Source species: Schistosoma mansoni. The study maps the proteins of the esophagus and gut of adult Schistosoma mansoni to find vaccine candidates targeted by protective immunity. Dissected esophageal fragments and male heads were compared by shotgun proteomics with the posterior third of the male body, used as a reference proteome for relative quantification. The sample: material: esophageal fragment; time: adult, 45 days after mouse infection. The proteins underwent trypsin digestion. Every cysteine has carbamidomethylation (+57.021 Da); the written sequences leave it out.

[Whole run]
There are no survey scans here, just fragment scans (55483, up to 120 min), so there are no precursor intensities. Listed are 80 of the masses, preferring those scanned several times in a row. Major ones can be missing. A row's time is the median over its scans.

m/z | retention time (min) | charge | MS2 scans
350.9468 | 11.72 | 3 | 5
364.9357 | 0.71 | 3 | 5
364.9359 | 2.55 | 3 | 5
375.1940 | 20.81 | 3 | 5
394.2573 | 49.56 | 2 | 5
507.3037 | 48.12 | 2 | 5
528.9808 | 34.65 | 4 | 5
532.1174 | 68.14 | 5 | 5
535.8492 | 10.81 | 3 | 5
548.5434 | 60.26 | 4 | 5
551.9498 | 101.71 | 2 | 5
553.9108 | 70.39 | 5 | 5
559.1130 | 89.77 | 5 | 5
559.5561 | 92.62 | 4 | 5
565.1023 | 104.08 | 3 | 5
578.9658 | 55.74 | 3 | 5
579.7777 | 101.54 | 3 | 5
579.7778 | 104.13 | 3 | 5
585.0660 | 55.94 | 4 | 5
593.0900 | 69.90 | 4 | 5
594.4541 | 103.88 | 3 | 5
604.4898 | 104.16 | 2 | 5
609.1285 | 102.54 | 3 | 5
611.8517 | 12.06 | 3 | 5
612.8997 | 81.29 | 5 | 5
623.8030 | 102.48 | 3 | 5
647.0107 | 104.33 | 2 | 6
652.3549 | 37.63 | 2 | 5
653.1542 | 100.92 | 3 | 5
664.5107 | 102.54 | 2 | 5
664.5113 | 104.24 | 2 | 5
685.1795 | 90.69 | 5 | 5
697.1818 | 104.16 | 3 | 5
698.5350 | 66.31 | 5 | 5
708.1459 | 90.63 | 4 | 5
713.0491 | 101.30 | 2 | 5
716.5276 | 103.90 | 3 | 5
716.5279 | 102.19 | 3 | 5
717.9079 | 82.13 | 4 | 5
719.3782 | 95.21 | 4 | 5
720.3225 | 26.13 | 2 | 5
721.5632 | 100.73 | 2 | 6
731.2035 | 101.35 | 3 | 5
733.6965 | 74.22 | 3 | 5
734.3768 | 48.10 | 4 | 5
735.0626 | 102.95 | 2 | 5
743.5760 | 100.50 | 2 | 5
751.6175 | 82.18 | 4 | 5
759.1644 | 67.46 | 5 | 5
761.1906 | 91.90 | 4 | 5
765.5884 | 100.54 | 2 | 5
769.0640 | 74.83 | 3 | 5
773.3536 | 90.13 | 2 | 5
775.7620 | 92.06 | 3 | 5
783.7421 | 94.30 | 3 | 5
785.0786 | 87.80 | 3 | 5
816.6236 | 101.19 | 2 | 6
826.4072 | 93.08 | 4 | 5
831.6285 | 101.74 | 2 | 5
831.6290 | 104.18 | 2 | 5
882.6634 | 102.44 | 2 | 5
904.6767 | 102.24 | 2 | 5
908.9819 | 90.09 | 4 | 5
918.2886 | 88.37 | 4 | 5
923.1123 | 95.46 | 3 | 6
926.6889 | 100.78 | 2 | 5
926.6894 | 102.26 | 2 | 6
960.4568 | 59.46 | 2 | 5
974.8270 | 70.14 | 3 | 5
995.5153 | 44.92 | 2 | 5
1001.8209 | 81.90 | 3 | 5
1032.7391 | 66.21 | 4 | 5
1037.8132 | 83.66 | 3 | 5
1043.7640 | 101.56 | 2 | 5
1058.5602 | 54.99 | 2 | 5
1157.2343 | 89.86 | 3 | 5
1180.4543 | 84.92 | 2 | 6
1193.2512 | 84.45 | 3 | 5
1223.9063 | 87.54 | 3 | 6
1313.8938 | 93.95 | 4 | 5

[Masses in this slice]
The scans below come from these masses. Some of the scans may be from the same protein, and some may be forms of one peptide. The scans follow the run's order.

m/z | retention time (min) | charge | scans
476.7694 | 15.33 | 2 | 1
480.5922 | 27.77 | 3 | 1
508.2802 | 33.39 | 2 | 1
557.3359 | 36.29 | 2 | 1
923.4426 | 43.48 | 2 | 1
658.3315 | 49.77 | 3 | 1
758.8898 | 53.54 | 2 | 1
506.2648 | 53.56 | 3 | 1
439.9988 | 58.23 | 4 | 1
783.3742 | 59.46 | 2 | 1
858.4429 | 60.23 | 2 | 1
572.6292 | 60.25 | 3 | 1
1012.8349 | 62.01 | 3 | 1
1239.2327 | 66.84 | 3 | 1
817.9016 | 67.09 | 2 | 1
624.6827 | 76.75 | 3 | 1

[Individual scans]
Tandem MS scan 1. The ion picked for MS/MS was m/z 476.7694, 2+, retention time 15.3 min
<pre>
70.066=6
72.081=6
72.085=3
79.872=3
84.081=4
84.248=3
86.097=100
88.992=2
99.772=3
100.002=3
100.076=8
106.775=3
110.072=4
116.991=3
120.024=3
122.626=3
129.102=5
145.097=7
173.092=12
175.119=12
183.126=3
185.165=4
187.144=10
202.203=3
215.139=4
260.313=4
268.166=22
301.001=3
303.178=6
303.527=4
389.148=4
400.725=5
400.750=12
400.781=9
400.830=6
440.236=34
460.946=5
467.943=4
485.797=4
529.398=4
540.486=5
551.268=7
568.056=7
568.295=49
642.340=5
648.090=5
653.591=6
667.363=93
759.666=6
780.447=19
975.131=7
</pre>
Top hit: ATIVQHQR, probability 0.99
Protein: Putative talin (G4V654)
Explained peaks: y1 175.119, y2 303.178, y3 440.236, y4 568.295, y5 667.363, y6 780.447, b2 173.092, y4-17 551.268, b3-18 268.166, a2 145.097, TI-28 internal 187.144, TI internal 215.139, imm V 72.081, imm L/I 86.097, imm H 110.072

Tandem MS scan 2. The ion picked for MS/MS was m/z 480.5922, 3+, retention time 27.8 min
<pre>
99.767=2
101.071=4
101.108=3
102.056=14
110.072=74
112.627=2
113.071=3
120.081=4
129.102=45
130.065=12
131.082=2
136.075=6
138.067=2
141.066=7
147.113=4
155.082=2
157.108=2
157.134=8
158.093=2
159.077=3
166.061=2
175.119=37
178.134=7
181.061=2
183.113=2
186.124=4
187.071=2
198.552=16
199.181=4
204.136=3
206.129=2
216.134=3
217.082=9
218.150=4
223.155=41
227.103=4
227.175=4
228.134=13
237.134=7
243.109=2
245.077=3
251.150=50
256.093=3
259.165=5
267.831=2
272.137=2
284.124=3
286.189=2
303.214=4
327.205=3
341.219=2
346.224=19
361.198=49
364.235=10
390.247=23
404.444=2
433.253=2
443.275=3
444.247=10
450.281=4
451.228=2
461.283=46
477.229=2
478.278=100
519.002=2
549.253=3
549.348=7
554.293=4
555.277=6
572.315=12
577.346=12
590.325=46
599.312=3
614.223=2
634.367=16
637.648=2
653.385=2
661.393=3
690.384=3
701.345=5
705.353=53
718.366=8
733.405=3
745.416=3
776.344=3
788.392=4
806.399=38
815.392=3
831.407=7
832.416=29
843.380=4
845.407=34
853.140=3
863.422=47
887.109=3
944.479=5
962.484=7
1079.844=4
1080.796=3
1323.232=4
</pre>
Top hit: HLLNVGTDEASKR, probability 0.99
Protein: Putative talin (G4V654)
Explained peaks: y1 175.119, y2 303.214, y3 390.247, y4 461.283, y5 590.325, y6 705.353, y7 806.399, y8 863.422, y9 962.484, b2 251.150, b3 364.235, b4 478.278, b5 577.346, b6 634.367, y1-18 157.108, y1-17 158.093, y2-17 286.189, y4-18 443.275, y5-18 572.315, y7-18 788.392, y8-18 845.407, y9-18 944.479, b3-18 346.224, a2 223.155, a4 450.281, a5 549.348, GT-28 internal 131.082, GT-18 internal 141.066, GT internal 159.077, LL-28 internal 199.181, SK internal 216.134, TD internal 217.082, LL internal 227.175, LN internal 228.134, DE internal 245.077, LNV internal 327.205, LLN internal 341.219, imm K 101.108, imm E 102.056, imm H 110.072

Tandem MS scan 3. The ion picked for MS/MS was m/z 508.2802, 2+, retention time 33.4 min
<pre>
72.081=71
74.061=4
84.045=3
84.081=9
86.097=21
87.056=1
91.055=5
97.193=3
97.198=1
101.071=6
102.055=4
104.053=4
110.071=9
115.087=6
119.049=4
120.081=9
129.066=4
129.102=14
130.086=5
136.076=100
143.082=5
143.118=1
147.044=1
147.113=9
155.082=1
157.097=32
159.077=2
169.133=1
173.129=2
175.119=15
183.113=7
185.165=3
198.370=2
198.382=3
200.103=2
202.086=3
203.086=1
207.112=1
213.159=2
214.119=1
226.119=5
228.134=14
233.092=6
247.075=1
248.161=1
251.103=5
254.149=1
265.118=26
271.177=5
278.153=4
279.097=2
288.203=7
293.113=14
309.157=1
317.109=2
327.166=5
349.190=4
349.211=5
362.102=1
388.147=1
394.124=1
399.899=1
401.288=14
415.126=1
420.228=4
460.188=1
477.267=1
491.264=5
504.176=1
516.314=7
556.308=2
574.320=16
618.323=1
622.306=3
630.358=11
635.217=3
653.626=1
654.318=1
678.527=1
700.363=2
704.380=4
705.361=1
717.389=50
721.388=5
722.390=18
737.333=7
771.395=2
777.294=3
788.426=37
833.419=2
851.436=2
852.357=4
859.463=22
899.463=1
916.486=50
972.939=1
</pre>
Top hit: VGAASNDLLR, probability 0.99
Protein: Putative talin (G4V654)
Explained peaks: y1 175.119, y2 288.203, y3 401.288, y4 516.314, y5 630.358, y6 717.389, y7 788.426, y8 859.463, y9 916.486, b2 157.097, b3 228.134, y2-17 271.177, y6-17 700.363, y7-17 771.395, y9-17 899.463, a2 129.102, GA-28 internal 101.071, AA-28 internal 115.087, GA internal 129.066, AA internal 143.082, AS internal 159.077, GAA internal 200.103, SND internal 317.109, ASND internal 388.147, imm V 72.081, imm L/I 86.097, imm N 87.056
Likely co-fragmented peptide: YDDMAAAMK (2+), giving y1 147.113, y2 278.153, b2 279.097, y3 349.190, b3 394.124, y4 420.228, y5 491.264, y6 622.306, y7 737.333, y8 852.357

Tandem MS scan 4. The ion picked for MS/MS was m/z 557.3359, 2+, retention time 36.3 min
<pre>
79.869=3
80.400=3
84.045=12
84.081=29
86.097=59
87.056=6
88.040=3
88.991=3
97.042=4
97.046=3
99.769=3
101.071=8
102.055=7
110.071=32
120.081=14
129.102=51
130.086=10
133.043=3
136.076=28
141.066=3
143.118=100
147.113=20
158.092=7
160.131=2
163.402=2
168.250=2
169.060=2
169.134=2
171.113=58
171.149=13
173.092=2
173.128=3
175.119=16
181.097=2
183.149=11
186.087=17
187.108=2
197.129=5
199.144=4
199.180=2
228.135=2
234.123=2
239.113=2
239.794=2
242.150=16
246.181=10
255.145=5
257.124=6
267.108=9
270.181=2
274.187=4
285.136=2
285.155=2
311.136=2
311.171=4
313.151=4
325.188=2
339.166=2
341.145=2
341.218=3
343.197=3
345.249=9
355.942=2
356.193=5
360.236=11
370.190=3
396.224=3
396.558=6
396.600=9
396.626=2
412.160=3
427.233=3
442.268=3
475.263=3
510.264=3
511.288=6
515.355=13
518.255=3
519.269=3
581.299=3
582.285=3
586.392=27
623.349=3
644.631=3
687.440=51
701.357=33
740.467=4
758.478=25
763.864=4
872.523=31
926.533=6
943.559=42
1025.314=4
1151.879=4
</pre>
Top hit: AVANATAGLVVK, probability 0.99
Protein: Putative talin (G4V654)
Explained peaks: y1 147.113, y2 246.181, y3 345.249, y5 515.355, y6 586.392, y7 687.440, y8 758.478, y9 872.523, y10 943.559, b2 171.113, b3 242.150, b4 356.193, b5 427.233, y1-18 129.102, y1-17 130.086, y8-18 740.467, y10-17 926.533, b4-17 339.166, b6-18 510.264, b7-18 581.299, b7-17 582.285, a2 143.118, AN-28 internal 158.092, VV-28 internal 171.149, AT internal 173.092, AN internal 186.087, VV internal 199.144, ANA internal 257.124, GLV internal 270.181, VAN internal 285.155, AGLV internal 341.218, TAGL internal 343.197, imm K-17 84.081, imm L/I 86.097, imm N 87.056

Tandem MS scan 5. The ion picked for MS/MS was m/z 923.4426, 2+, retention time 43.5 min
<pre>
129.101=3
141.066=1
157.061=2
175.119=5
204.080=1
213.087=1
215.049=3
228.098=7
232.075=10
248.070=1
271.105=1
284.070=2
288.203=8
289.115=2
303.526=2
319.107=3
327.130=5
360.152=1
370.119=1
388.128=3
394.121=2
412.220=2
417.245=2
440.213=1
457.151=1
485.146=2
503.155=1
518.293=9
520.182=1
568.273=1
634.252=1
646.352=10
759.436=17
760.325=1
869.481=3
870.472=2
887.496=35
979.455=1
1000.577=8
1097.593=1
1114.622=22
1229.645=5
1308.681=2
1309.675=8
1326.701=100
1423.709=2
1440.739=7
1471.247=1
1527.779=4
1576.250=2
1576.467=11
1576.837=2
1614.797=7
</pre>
Top hit: ACSSNPDNIQLQTELR, probability 0.99
Protein: Putative talin (G4V654)
Explained peaks: y1 175.119, y2 288.203, y3 417.245, y4 518.293, y5 646.352, y6 759.436, y7 887.496, y8 1000.577, y9 1114.622, y10 1229.645, y11 1326.701, y12 1440.739, y13 1527.779, y14 1614.797, b2 232.075, b3 319.107, b5 520.182, y7-18 869.481, y7-17 870.472, y9-17 1097.593, y11-18 1308.681, y11-17 1309.675, y12-17 1423.709, b4-18 388.128, b5-17 503.155, a2 204.080, PD internal 213.087, CS internal 248.070, SSN-18 internal 271.105, SSN internal 289.115, NPD internal 327.130, PDNI internal 440.213, PDNIQ internal 568.273

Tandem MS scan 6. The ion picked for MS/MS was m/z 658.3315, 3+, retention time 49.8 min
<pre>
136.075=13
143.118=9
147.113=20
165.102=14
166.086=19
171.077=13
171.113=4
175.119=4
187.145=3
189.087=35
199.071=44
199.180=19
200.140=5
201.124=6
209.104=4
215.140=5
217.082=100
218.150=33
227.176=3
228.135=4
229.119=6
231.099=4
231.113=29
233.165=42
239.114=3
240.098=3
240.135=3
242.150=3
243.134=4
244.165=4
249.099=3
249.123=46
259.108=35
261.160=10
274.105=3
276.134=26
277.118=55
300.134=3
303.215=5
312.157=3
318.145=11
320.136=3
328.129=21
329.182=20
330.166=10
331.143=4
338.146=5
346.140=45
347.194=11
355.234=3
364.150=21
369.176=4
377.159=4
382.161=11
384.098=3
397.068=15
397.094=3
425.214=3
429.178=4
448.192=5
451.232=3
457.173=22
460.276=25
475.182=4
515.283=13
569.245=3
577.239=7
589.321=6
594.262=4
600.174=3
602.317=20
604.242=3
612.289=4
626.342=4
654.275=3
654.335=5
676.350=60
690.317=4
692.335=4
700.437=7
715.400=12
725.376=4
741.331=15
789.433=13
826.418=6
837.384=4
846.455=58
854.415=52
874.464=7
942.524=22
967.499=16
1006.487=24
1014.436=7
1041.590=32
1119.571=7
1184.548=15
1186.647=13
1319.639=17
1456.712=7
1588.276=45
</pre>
Top hit: IFQQHAELCGLSEIEAK, probability 0.99
Protein: Putative talin (G4V654)
Explained peaks: y1 147.113, y2 218.150, y3 347.194, y4 460.276, y5 589.321, y6 676.350, y7 789.433, y8 846.455, y9 1006.487, y10 1119.571, y12 1319.639, y13 1456.712, b2 261.160, b5 654.335, b6 725.376, b7 854.415, b8 967.499, b10 1184.548, y2-18 200.140, y2-17 201.124, y3-18 329.182, y3-17 330.166, b7-17 837.384, a2 233.165, a5 626.342, a7 826.418, HAE-18 internal 320.136, LCG internal 331.143, HAE internal 338.146, HAEL internal 451.232

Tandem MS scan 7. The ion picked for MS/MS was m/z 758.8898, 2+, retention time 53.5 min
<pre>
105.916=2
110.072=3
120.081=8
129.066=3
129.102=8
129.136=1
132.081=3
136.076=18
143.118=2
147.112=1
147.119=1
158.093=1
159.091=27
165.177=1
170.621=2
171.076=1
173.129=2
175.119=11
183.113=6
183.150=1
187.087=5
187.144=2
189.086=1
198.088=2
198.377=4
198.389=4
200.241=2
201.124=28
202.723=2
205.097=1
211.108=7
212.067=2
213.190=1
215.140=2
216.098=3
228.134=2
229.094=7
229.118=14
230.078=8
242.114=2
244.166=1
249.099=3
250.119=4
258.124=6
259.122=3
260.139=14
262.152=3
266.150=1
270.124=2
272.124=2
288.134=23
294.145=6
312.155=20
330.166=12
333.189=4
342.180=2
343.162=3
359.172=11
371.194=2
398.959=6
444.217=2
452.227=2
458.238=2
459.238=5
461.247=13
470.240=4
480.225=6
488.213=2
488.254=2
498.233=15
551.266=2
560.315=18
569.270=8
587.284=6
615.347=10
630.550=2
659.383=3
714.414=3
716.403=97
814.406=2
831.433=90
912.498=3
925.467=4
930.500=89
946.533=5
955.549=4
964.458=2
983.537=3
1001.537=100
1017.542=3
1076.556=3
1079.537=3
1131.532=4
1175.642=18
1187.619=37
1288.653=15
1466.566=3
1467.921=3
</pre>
Top hit: EVTWAVDGVVQASR, probability 0.99
Protein: Putative talin (G4V654)
Explained peaks: y1 175.119, y2 262.152, y3 333.189, y4 461.247, y5 560.315, y6 659.383, y7 716.403, y8 831.433, y9 930.500, y10 1001.537, y11 1187.619, b2 229.118, b3 330.166, b5 587.284, y1-17 158.093, y4-17 444.217, y8-17 814.406, y9-18 912.498, b2-18 211.108, b3-18 312.155, b4-18 498.233, b5-18 569.270, a2 201.124, VQ internal 228.134, WA internal 258.124, TW-28 internal 260.139, TW-18 internal 270.124, VDG internal 272.124, TW internal 288.134, AVDG internal 343.162, TWA internal 359.172, VDGV internal 371.194, VTWA internal 458.238, imm W 159.091

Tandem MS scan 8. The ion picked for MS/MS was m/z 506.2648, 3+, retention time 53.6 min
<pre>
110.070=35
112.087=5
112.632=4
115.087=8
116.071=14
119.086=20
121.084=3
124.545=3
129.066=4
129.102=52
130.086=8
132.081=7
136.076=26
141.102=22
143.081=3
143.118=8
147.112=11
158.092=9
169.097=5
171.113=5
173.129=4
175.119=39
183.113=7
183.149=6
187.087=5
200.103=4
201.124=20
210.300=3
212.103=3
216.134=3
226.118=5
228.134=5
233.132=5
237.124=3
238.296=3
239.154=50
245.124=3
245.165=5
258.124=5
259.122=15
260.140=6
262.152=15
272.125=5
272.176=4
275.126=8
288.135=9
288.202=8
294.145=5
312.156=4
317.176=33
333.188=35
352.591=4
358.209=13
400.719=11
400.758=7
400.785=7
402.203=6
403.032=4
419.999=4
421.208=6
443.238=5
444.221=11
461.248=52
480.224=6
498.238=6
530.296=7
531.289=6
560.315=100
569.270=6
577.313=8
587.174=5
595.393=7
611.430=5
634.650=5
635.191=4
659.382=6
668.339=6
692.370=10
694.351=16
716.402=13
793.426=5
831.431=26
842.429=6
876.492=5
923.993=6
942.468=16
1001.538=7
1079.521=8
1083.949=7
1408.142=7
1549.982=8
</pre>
Same neutral mass as scan 7, at another charge and at about the same time. The peaks in common include that scan's y2, y3, y4, y5, y6, y7, y8 and y10.
Top hit: EVTWAVDGVVQASR, probability 0.99
Protein: Putative talin (G4V654)
Explained peaks: y1 175.119, y2 262.152, y3 333.188, y4 461.248, y5 560.315, y6 659.382, y7 716.402, y8 831.431, y10 1001.538, y1-17 158.092, y2-17 245.124, y4-18 443.238, y4-17 444.221, b3-18 312.156, b4-18 498.238, b5-18 569.270, b6-18 668.339, a2 201.124, VDG internal 272.125, imm R-17 112.087

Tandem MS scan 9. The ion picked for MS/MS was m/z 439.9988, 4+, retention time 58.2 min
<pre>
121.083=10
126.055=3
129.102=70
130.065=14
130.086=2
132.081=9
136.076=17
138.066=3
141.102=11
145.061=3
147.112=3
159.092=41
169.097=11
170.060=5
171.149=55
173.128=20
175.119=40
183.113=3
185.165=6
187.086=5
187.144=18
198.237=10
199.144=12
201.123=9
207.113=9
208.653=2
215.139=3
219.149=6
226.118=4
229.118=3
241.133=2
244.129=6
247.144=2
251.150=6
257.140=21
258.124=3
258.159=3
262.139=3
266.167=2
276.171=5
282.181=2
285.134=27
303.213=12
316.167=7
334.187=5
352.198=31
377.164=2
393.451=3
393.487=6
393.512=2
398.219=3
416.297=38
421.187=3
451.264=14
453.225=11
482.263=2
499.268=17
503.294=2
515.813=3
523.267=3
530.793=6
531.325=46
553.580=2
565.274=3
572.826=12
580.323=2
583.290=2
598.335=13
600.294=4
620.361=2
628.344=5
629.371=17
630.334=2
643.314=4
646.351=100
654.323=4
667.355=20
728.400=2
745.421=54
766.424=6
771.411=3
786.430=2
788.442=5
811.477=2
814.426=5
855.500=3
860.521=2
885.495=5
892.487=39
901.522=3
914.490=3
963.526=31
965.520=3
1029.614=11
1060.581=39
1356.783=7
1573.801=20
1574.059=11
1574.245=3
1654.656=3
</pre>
Top hit: VVTIHFPAFVDDLKR, probability 0.99
Protein: Putative talin (G4V654)
Explained peaks: y1 175.119, y2 303.213, y3 416.297, y3^2 208.653, y4 531.325, y4^2 266.167, y5 646.351, y6 745.421, y7 892.487, y8 963.526, y8^2 482.263, y9 1060.581, y9^2 530.793, b2 199.144, y5-18 628.344, y6-17 728.400, y13-17^2 771.411, b3-18 282.181, a2 171.149, PA-28 internal 141.102, PA internal 169.097, VT-28 internal 173.128, VT-18 internal 183.113, TI-28 internal 187.144, VT internal 201.123, TI internal 215.139, FV-28 internal 219.149, DL internal 229.118, FV internal 247.144, IH internal 251.150, HF-28 internal 257.140, HF internal 285.134, FPA internal 316.167, TIH-18 internal 334.187, TIH internal 352.198, IHF internal 398.219, VTIH internal 451.264, HFPA internal 453.225, TIHF internal 499.268

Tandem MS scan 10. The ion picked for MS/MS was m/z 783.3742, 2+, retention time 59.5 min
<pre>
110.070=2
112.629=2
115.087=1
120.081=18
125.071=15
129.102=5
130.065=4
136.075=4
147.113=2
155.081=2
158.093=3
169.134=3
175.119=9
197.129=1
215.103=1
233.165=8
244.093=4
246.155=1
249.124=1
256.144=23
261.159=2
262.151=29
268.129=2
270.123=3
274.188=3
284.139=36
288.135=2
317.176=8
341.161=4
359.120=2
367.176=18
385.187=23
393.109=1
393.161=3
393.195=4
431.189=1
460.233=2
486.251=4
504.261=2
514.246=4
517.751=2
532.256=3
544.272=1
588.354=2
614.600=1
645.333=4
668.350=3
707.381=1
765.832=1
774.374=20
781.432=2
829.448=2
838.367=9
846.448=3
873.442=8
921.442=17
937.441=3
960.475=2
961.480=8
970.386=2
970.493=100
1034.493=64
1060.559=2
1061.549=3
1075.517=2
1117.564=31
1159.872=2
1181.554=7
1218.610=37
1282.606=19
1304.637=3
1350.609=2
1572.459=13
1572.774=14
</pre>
Top hit: PWTFPVGSM[+15.9949]LGDSR, probability 0.99
Protein: Putative talin (G4V654)
Explained peaks: y1 175.119, y2 262.151, y8 838.367, y9 937.441, y10 1034.493, y10^2 517.751, y11 1181.554, y12 1282.606, b2 284.139, b3 385.187, b4 532.256, y1-17 158.093, y9-64 873.442, y10-64 970.493, y11-64 1117.564, y12-64 1218.610, b3-18 367.176, b4-18 514.246, a2 256.144, a4 504.261, parent-18^2 774.374, PV-28 internal 169.134, PV internal 197.129, TF internal 249.124, WT-18 internal 270.123, WT internal 288.135, imm F 120.081

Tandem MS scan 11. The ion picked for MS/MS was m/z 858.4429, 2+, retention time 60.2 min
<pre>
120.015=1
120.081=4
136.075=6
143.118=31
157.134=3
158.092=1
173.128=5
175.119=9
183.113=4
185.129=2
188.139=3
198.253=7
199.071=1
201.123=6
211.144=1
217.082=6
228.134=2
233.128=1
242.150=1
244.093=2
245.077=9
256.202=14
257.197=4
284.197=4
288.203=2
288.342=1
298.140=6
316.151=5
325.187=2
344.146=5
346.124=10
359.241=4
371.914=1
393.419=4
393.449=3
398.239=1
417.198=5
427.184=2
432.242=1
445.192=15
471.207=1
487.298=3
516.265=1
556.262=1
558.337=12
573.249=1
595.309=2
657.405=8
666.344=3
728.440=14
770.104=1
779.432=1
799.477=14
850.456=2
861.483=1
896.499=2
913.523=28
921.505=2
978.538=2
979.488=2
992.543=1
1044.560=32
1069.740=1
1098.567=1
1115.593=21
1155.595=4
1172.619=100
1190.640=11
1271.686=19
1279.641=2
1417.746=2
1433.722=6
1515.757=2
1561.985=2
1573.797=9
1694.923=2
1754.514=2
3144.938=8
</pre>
Top hit: VTDEVGAMNAAVAQALR, probability 0.99
Protein: Putative talin (G4V654)
Explained peaks: y1 175.119, y2 288.203, y3 359.241, y4 487.298, y5 558.337, y6 657.405, y7 728.440, y8 799.477, y9 913.523, y10 1044.560, y11 1115.593, y12 1172.619, y13 1271.686, y15 1515.757, b2 201.123, b3 316.151, b4 445.192, y1-17 158.092, y9-17 896.499, y11-17 1098.567, y12-17 1155.595, b2-18 183.113, b3-18 298.140, b4-18 427.184, a2 173.128, a4 417.198, AL-28 internal 157.134, AL internal 185.129, TD-18 internal 199.071, TD internal 217.082, VGA internal 228.134, AAV internal 242.150, DE internal 245.077, DEV internal 344.146, TDE internal 346.124

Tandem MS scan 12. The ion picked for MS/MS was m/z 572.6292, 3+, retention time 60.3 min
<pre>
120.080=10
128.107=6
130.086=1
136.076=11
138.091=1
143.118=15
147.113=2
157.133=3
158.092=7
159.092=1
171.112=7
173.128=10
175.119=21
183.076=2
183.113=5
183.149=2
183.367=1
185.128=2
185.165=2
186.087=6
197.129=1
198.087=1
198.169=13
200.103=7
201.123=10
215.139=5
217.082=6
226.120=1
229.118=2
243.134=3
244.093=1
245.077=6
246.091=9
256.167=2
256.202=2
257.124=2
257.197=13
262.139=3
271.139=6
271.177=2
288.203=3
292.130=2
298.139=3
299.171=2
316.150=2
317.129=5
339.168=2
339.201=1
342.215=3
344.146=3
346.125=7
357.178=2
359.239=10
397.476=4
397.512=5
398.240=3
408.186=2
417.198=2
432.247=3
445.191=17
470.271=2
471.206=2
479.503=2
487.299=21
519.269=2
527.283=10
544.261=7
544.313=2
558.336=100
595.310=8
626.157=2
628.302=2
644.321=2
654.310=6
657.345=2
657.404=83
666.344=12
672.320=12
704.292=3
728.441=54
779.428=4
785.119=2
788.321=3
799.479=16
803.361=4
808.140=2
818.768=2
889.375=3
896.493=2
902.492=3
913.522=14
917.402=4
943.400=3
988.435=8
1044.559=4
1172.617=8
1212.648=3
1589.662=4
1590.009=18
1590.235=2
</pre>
The same neutral mass as scan 11, in a different charge state and at about the same time. The peaks in common include scan 11's y4, y5, y6, y7, y8, y9, y10 and y12.
Top hit: VTDEVGAMNAAVAQALR, probability 0.99
Protein: Putative talin (G4V654)
Explained peaks: y1 175.119, y2 288.203, y3 359.239, y4 487.299, y5 558.336, y6 657.404, y7 728.441, y8 799.479, y9 913.522, y10 1044.559, y12 1172.617, b2 201.123, b3 316.150, b4 445.191, b5 544.261, b7 672.320, b8 803.361, b9 917.402, b10 988.435, y1-17 158.092, y2-17 271.177, y3-17 342.215, y4-17 470.271, y9-17 896.493, b2-18 183.113, b3-18 298.139, b7-18 654.310, a2 173.128, a4 417.198, a7 644.321, AV-28 internal 143.118, AL-28 internal 157.133, AV internal 171.112, AL internal 185.128, NA internal 186.087, AQ internal 200.103, TD internal 217.082, EV internal 229.118, DE internal 245.077, MN internal 246.091, NAA internal 257.124, AQA internal 271.139, VAQ internal 299.171, AMN internal 317.129, DEV internal 344.146, TDE internal 346.125, EVGA internal 357.178

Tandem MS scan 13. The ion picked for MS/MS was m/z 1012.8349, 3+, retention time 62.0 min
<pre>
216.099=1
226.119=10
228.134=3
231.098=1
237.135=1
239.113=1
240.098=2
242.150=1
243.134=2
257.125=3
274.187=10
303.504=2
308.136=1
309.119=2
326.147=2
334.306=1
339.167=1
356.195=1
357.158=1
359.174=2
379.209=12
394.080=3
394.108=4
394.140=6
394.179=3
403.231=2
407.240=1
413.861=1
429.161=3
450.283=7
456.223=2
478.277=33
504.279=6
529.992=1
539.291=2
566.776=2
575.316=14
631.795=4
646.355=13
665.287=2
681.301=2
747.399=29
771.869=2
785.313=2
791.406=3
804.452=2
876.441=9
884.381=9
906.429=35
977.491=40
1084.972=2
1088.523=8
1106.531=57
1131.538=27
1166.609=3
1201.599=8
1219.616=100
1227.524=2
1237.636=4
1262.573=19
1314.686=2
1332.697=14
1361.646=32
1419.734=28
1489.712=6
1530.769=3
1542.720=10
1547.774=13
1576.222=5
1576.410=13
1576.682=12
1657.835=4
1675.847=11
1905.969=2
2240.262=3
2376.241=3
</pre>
Top hit: AAVHVPSEDPQMVQQSIIETETAATEVR, probability 0.99
Protein: Putative talin (G4V654)
Explained peaks: y2 274.187, y3 403.231, y4 504.279, y5 575.316, y6 646.355, y7 747.399, y8 876.441, y9 977.491, y10 1106.531, y11 1219.616, y12 1332.697, y13 1419.734, y14 1547.774, y15 1675.847, y17 1905.969, b3 242.150, b4 379.209, b5 478.277, b8 791.406, b9 906.429, b11 1131.538, b12 1262.573, b12^2 631.795, b13 1361.646, b14 1489.712, y10-18 1088.523, y11-18 1201.599, y12-18 1314.686, y14-17 1530.769, y15-18 1657.835, a5 450.283, QS internal 216.099, PQ internal 226.119, VQ internal 228.134, ET internal 231.098, VH internal 237.135, IE internal 243.134, QQ internal 257.125, VQQ internal 356.195, PQM internal 357.158, QMV internal 359.174, AVHV internal 407.240, PSED internal 429.161

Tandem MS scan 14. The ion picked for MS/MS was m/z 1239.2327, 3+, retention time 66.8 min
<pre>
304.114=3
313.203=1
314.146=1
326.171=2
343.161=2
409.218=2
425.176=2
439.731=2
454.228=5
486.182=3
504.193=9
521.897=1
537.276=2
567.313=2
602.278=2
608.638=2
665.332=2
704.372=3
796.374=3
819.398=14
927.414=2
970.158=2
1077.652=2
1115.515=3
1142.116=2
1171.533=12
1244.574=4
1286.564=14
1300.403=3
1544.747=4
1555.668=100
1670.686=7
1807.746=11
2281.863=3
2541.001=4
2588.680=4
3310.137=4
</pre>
Top hit: AESTDINAVQQGQPLDQIHDPGDDLMMMQQSFR, probability 0.90
Protein: Putative talin (G4V654)
Explained peaks: y3 409.218, y4 537.276, y5 665.332, y6 796.374, y7 927.414, y9 1171.533, y10 1286.564, y13 1555.668, y14 1670.686, y15 1807.746, b5 504.193, b5-18 486.182, STD internal 304.114, QQG internal 314.146, PLD internal 326.171, DIN internal 343.161, QPLD internal 454.228, PLDQI internal 567.313, PLDQIH internal 704.372

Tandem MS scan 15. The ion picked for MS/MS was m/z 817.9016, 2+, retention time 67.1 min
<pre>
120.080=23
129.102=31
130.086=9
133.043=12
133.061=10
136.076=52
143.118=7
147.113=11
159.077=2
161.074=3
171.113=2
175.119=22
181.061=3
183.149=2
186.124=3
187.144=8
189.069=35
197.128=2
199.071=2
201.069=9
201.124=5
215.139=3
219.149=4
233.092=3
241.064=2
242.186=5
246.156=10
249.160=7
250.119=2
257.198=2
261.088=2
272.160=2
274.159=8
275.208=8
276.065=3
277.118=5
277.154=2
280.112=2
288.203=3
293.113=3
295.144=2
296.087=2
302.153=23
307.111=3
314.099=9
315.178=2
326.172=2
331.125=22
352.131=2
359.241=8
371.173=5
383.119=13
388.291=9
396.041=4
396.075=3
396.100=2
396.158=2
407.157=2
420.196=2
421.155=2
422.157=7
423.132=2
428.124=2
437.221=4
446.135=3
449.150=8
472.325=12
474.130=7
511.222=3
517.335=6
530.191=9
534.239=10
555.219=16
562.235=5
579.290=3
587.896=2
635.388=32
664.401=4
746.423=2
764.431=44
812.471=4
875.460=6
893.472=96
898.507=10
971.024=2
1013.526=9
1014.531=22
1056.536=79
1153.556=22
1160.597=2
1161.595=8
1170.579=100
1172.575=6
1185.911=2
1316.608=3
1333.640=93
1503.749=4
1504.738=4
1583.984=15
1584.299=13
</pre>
Top hit: MGIYNYEEYLLAR, probability 0.99
Protein: Putative talin (G4V654)
Explained peaks: y1 175.119, y2 246.156, y3 359.241, y4 472.325, y5 635.388, y6 764.431, y7 893.472, y8 1056.536, y9 1170.579, y10 1333.640, y12 1503.749, b2 189.069, b3 302.153, y6-18 746.423, y7-18 875.460, y9-17 1153.556, y10-17 1316.608, b5-17 562.235, a2 161.074, a3 274.159, GI-28 internal 143.118, GI internal 171.113, IY-28 internal 249.160, IY internal 277.154, YE internal 293.113, NYE internal 407.157, YEE internal 422.157, imm Y 136.076

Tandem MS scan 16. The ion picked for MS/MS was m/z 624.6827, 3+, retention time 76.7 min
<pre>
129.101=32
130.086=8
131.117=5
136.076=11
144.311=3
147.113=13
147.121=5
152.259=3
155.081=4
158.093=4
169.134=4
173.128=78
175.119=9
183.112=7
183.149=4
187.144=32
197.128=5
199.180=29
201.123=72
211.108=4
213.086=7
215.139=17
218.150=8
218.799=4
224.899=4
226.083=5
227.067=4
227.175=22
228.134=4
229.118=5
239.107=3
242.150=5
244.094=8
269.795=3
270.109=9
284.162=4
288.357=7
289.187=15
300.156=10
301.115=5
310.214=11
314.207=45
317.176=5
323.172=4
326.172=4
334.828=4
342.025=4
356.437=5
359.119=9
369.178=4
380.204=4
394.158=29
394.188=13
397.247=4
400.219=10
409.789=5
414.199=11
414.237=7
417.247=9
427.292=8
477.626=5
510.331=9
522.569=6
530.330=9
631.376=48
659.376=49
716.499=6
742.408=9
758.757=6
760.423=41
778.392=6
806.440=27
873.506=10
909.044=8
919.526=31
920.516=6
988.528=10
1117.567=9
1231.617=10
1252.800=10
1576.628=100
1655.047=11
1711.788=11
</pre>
Top hit: SLLITINEDLETLQAAK, probability 0.99
Protein: Putative talin (G4V654)
Explained peaks: y1 147.113, y2 218.150, y3 289.187, y4 417.247, y5 530.330, y6 631.376, y7 760.423, y8 873.506, y9 988.528, y10 1117.567, y11 1231.617, b2 201.123, b3 314.207, b4 427.292, y1-18 129.101, y1-17 130.086, y4-17 400.219, y7-18 742.408, b2-18 183.112, b5-18 510.331, a2 173.128, NED internal 359.119, TLQA internal 414.237
Likely co-fragmented peptide: INDAIKGPYFTGPDVSLADLILFPHLHR (5+), giving y1 175.119, b2 228.134, b4 414.199, y5 659.376, y6 806.440, y7 919.526

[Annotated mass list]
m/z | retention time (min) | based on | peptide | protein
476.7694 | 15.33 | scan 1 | ATIVQHQR | Putative talin (G4V654)
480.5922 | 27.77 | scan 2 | HLLNVGTDEASKR | Putative talin (G4V654)
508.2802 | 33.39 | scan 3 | VGAASNDLLR | Putative talin (G4V654)
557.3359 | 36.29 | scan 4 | AVANATAGLVVK | Putative talin (G4V654)
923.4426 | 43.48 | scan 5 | ACSSNPDNIQLQTELR | Putative talin (G4V654)
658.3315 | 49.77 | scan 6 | IFQQHAELCGLSEIEAK | Putative talin (G4V654)
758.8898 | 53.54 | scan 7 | EVTWAVDGVVQASR | Putative talin (G4V654)
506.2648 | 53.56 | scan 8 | EVTWAVDGVVQASR | Putative talin (G4V654)
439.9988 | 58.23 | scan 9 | VVTIHFPAFVDDLKR | Putative talin (G4V654)
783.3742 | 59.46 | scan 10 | PWTFPVGSM[+15.9949]LGDSR | Putative talin (G4V654)
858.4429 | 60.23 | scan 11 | VTDEVGAMNAAVAQALR | Putative talin (G4V654)
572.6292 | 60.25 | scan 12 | VTDEVGAMNAAVAQALR | Putative talin (G4V654)
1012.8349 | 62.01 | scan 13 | AAVHVPSEDPQMVQQSIIETETAATEVR | Putative talin (G4V654)
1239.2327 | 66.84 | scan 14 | AESTDINAVQQGQPLDQIHDPGDDLMMMQQSFR | Putative talin (G4V654)
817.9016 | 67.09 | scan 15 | MGIYNYEEYLLAR | Putative talin (G4V654)
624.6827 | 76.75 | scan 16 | SLLITINEDLETLQAAK | Putative talin (G4V654)

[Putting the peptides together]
- Scans 1, 2, 3, 4, 5, 6, 7, 8, 9, 10, 11, 12, 13, 14, 15 and 16: 14 peptides of Putative talin (G4V654). These scans cover residues 2-15, 135-147, 302-318, 453-460, 555-571, 583-595, 608-624, 629-676, 775-784, 820-831, 889-930 and 1029-1044 of its 2917 residues.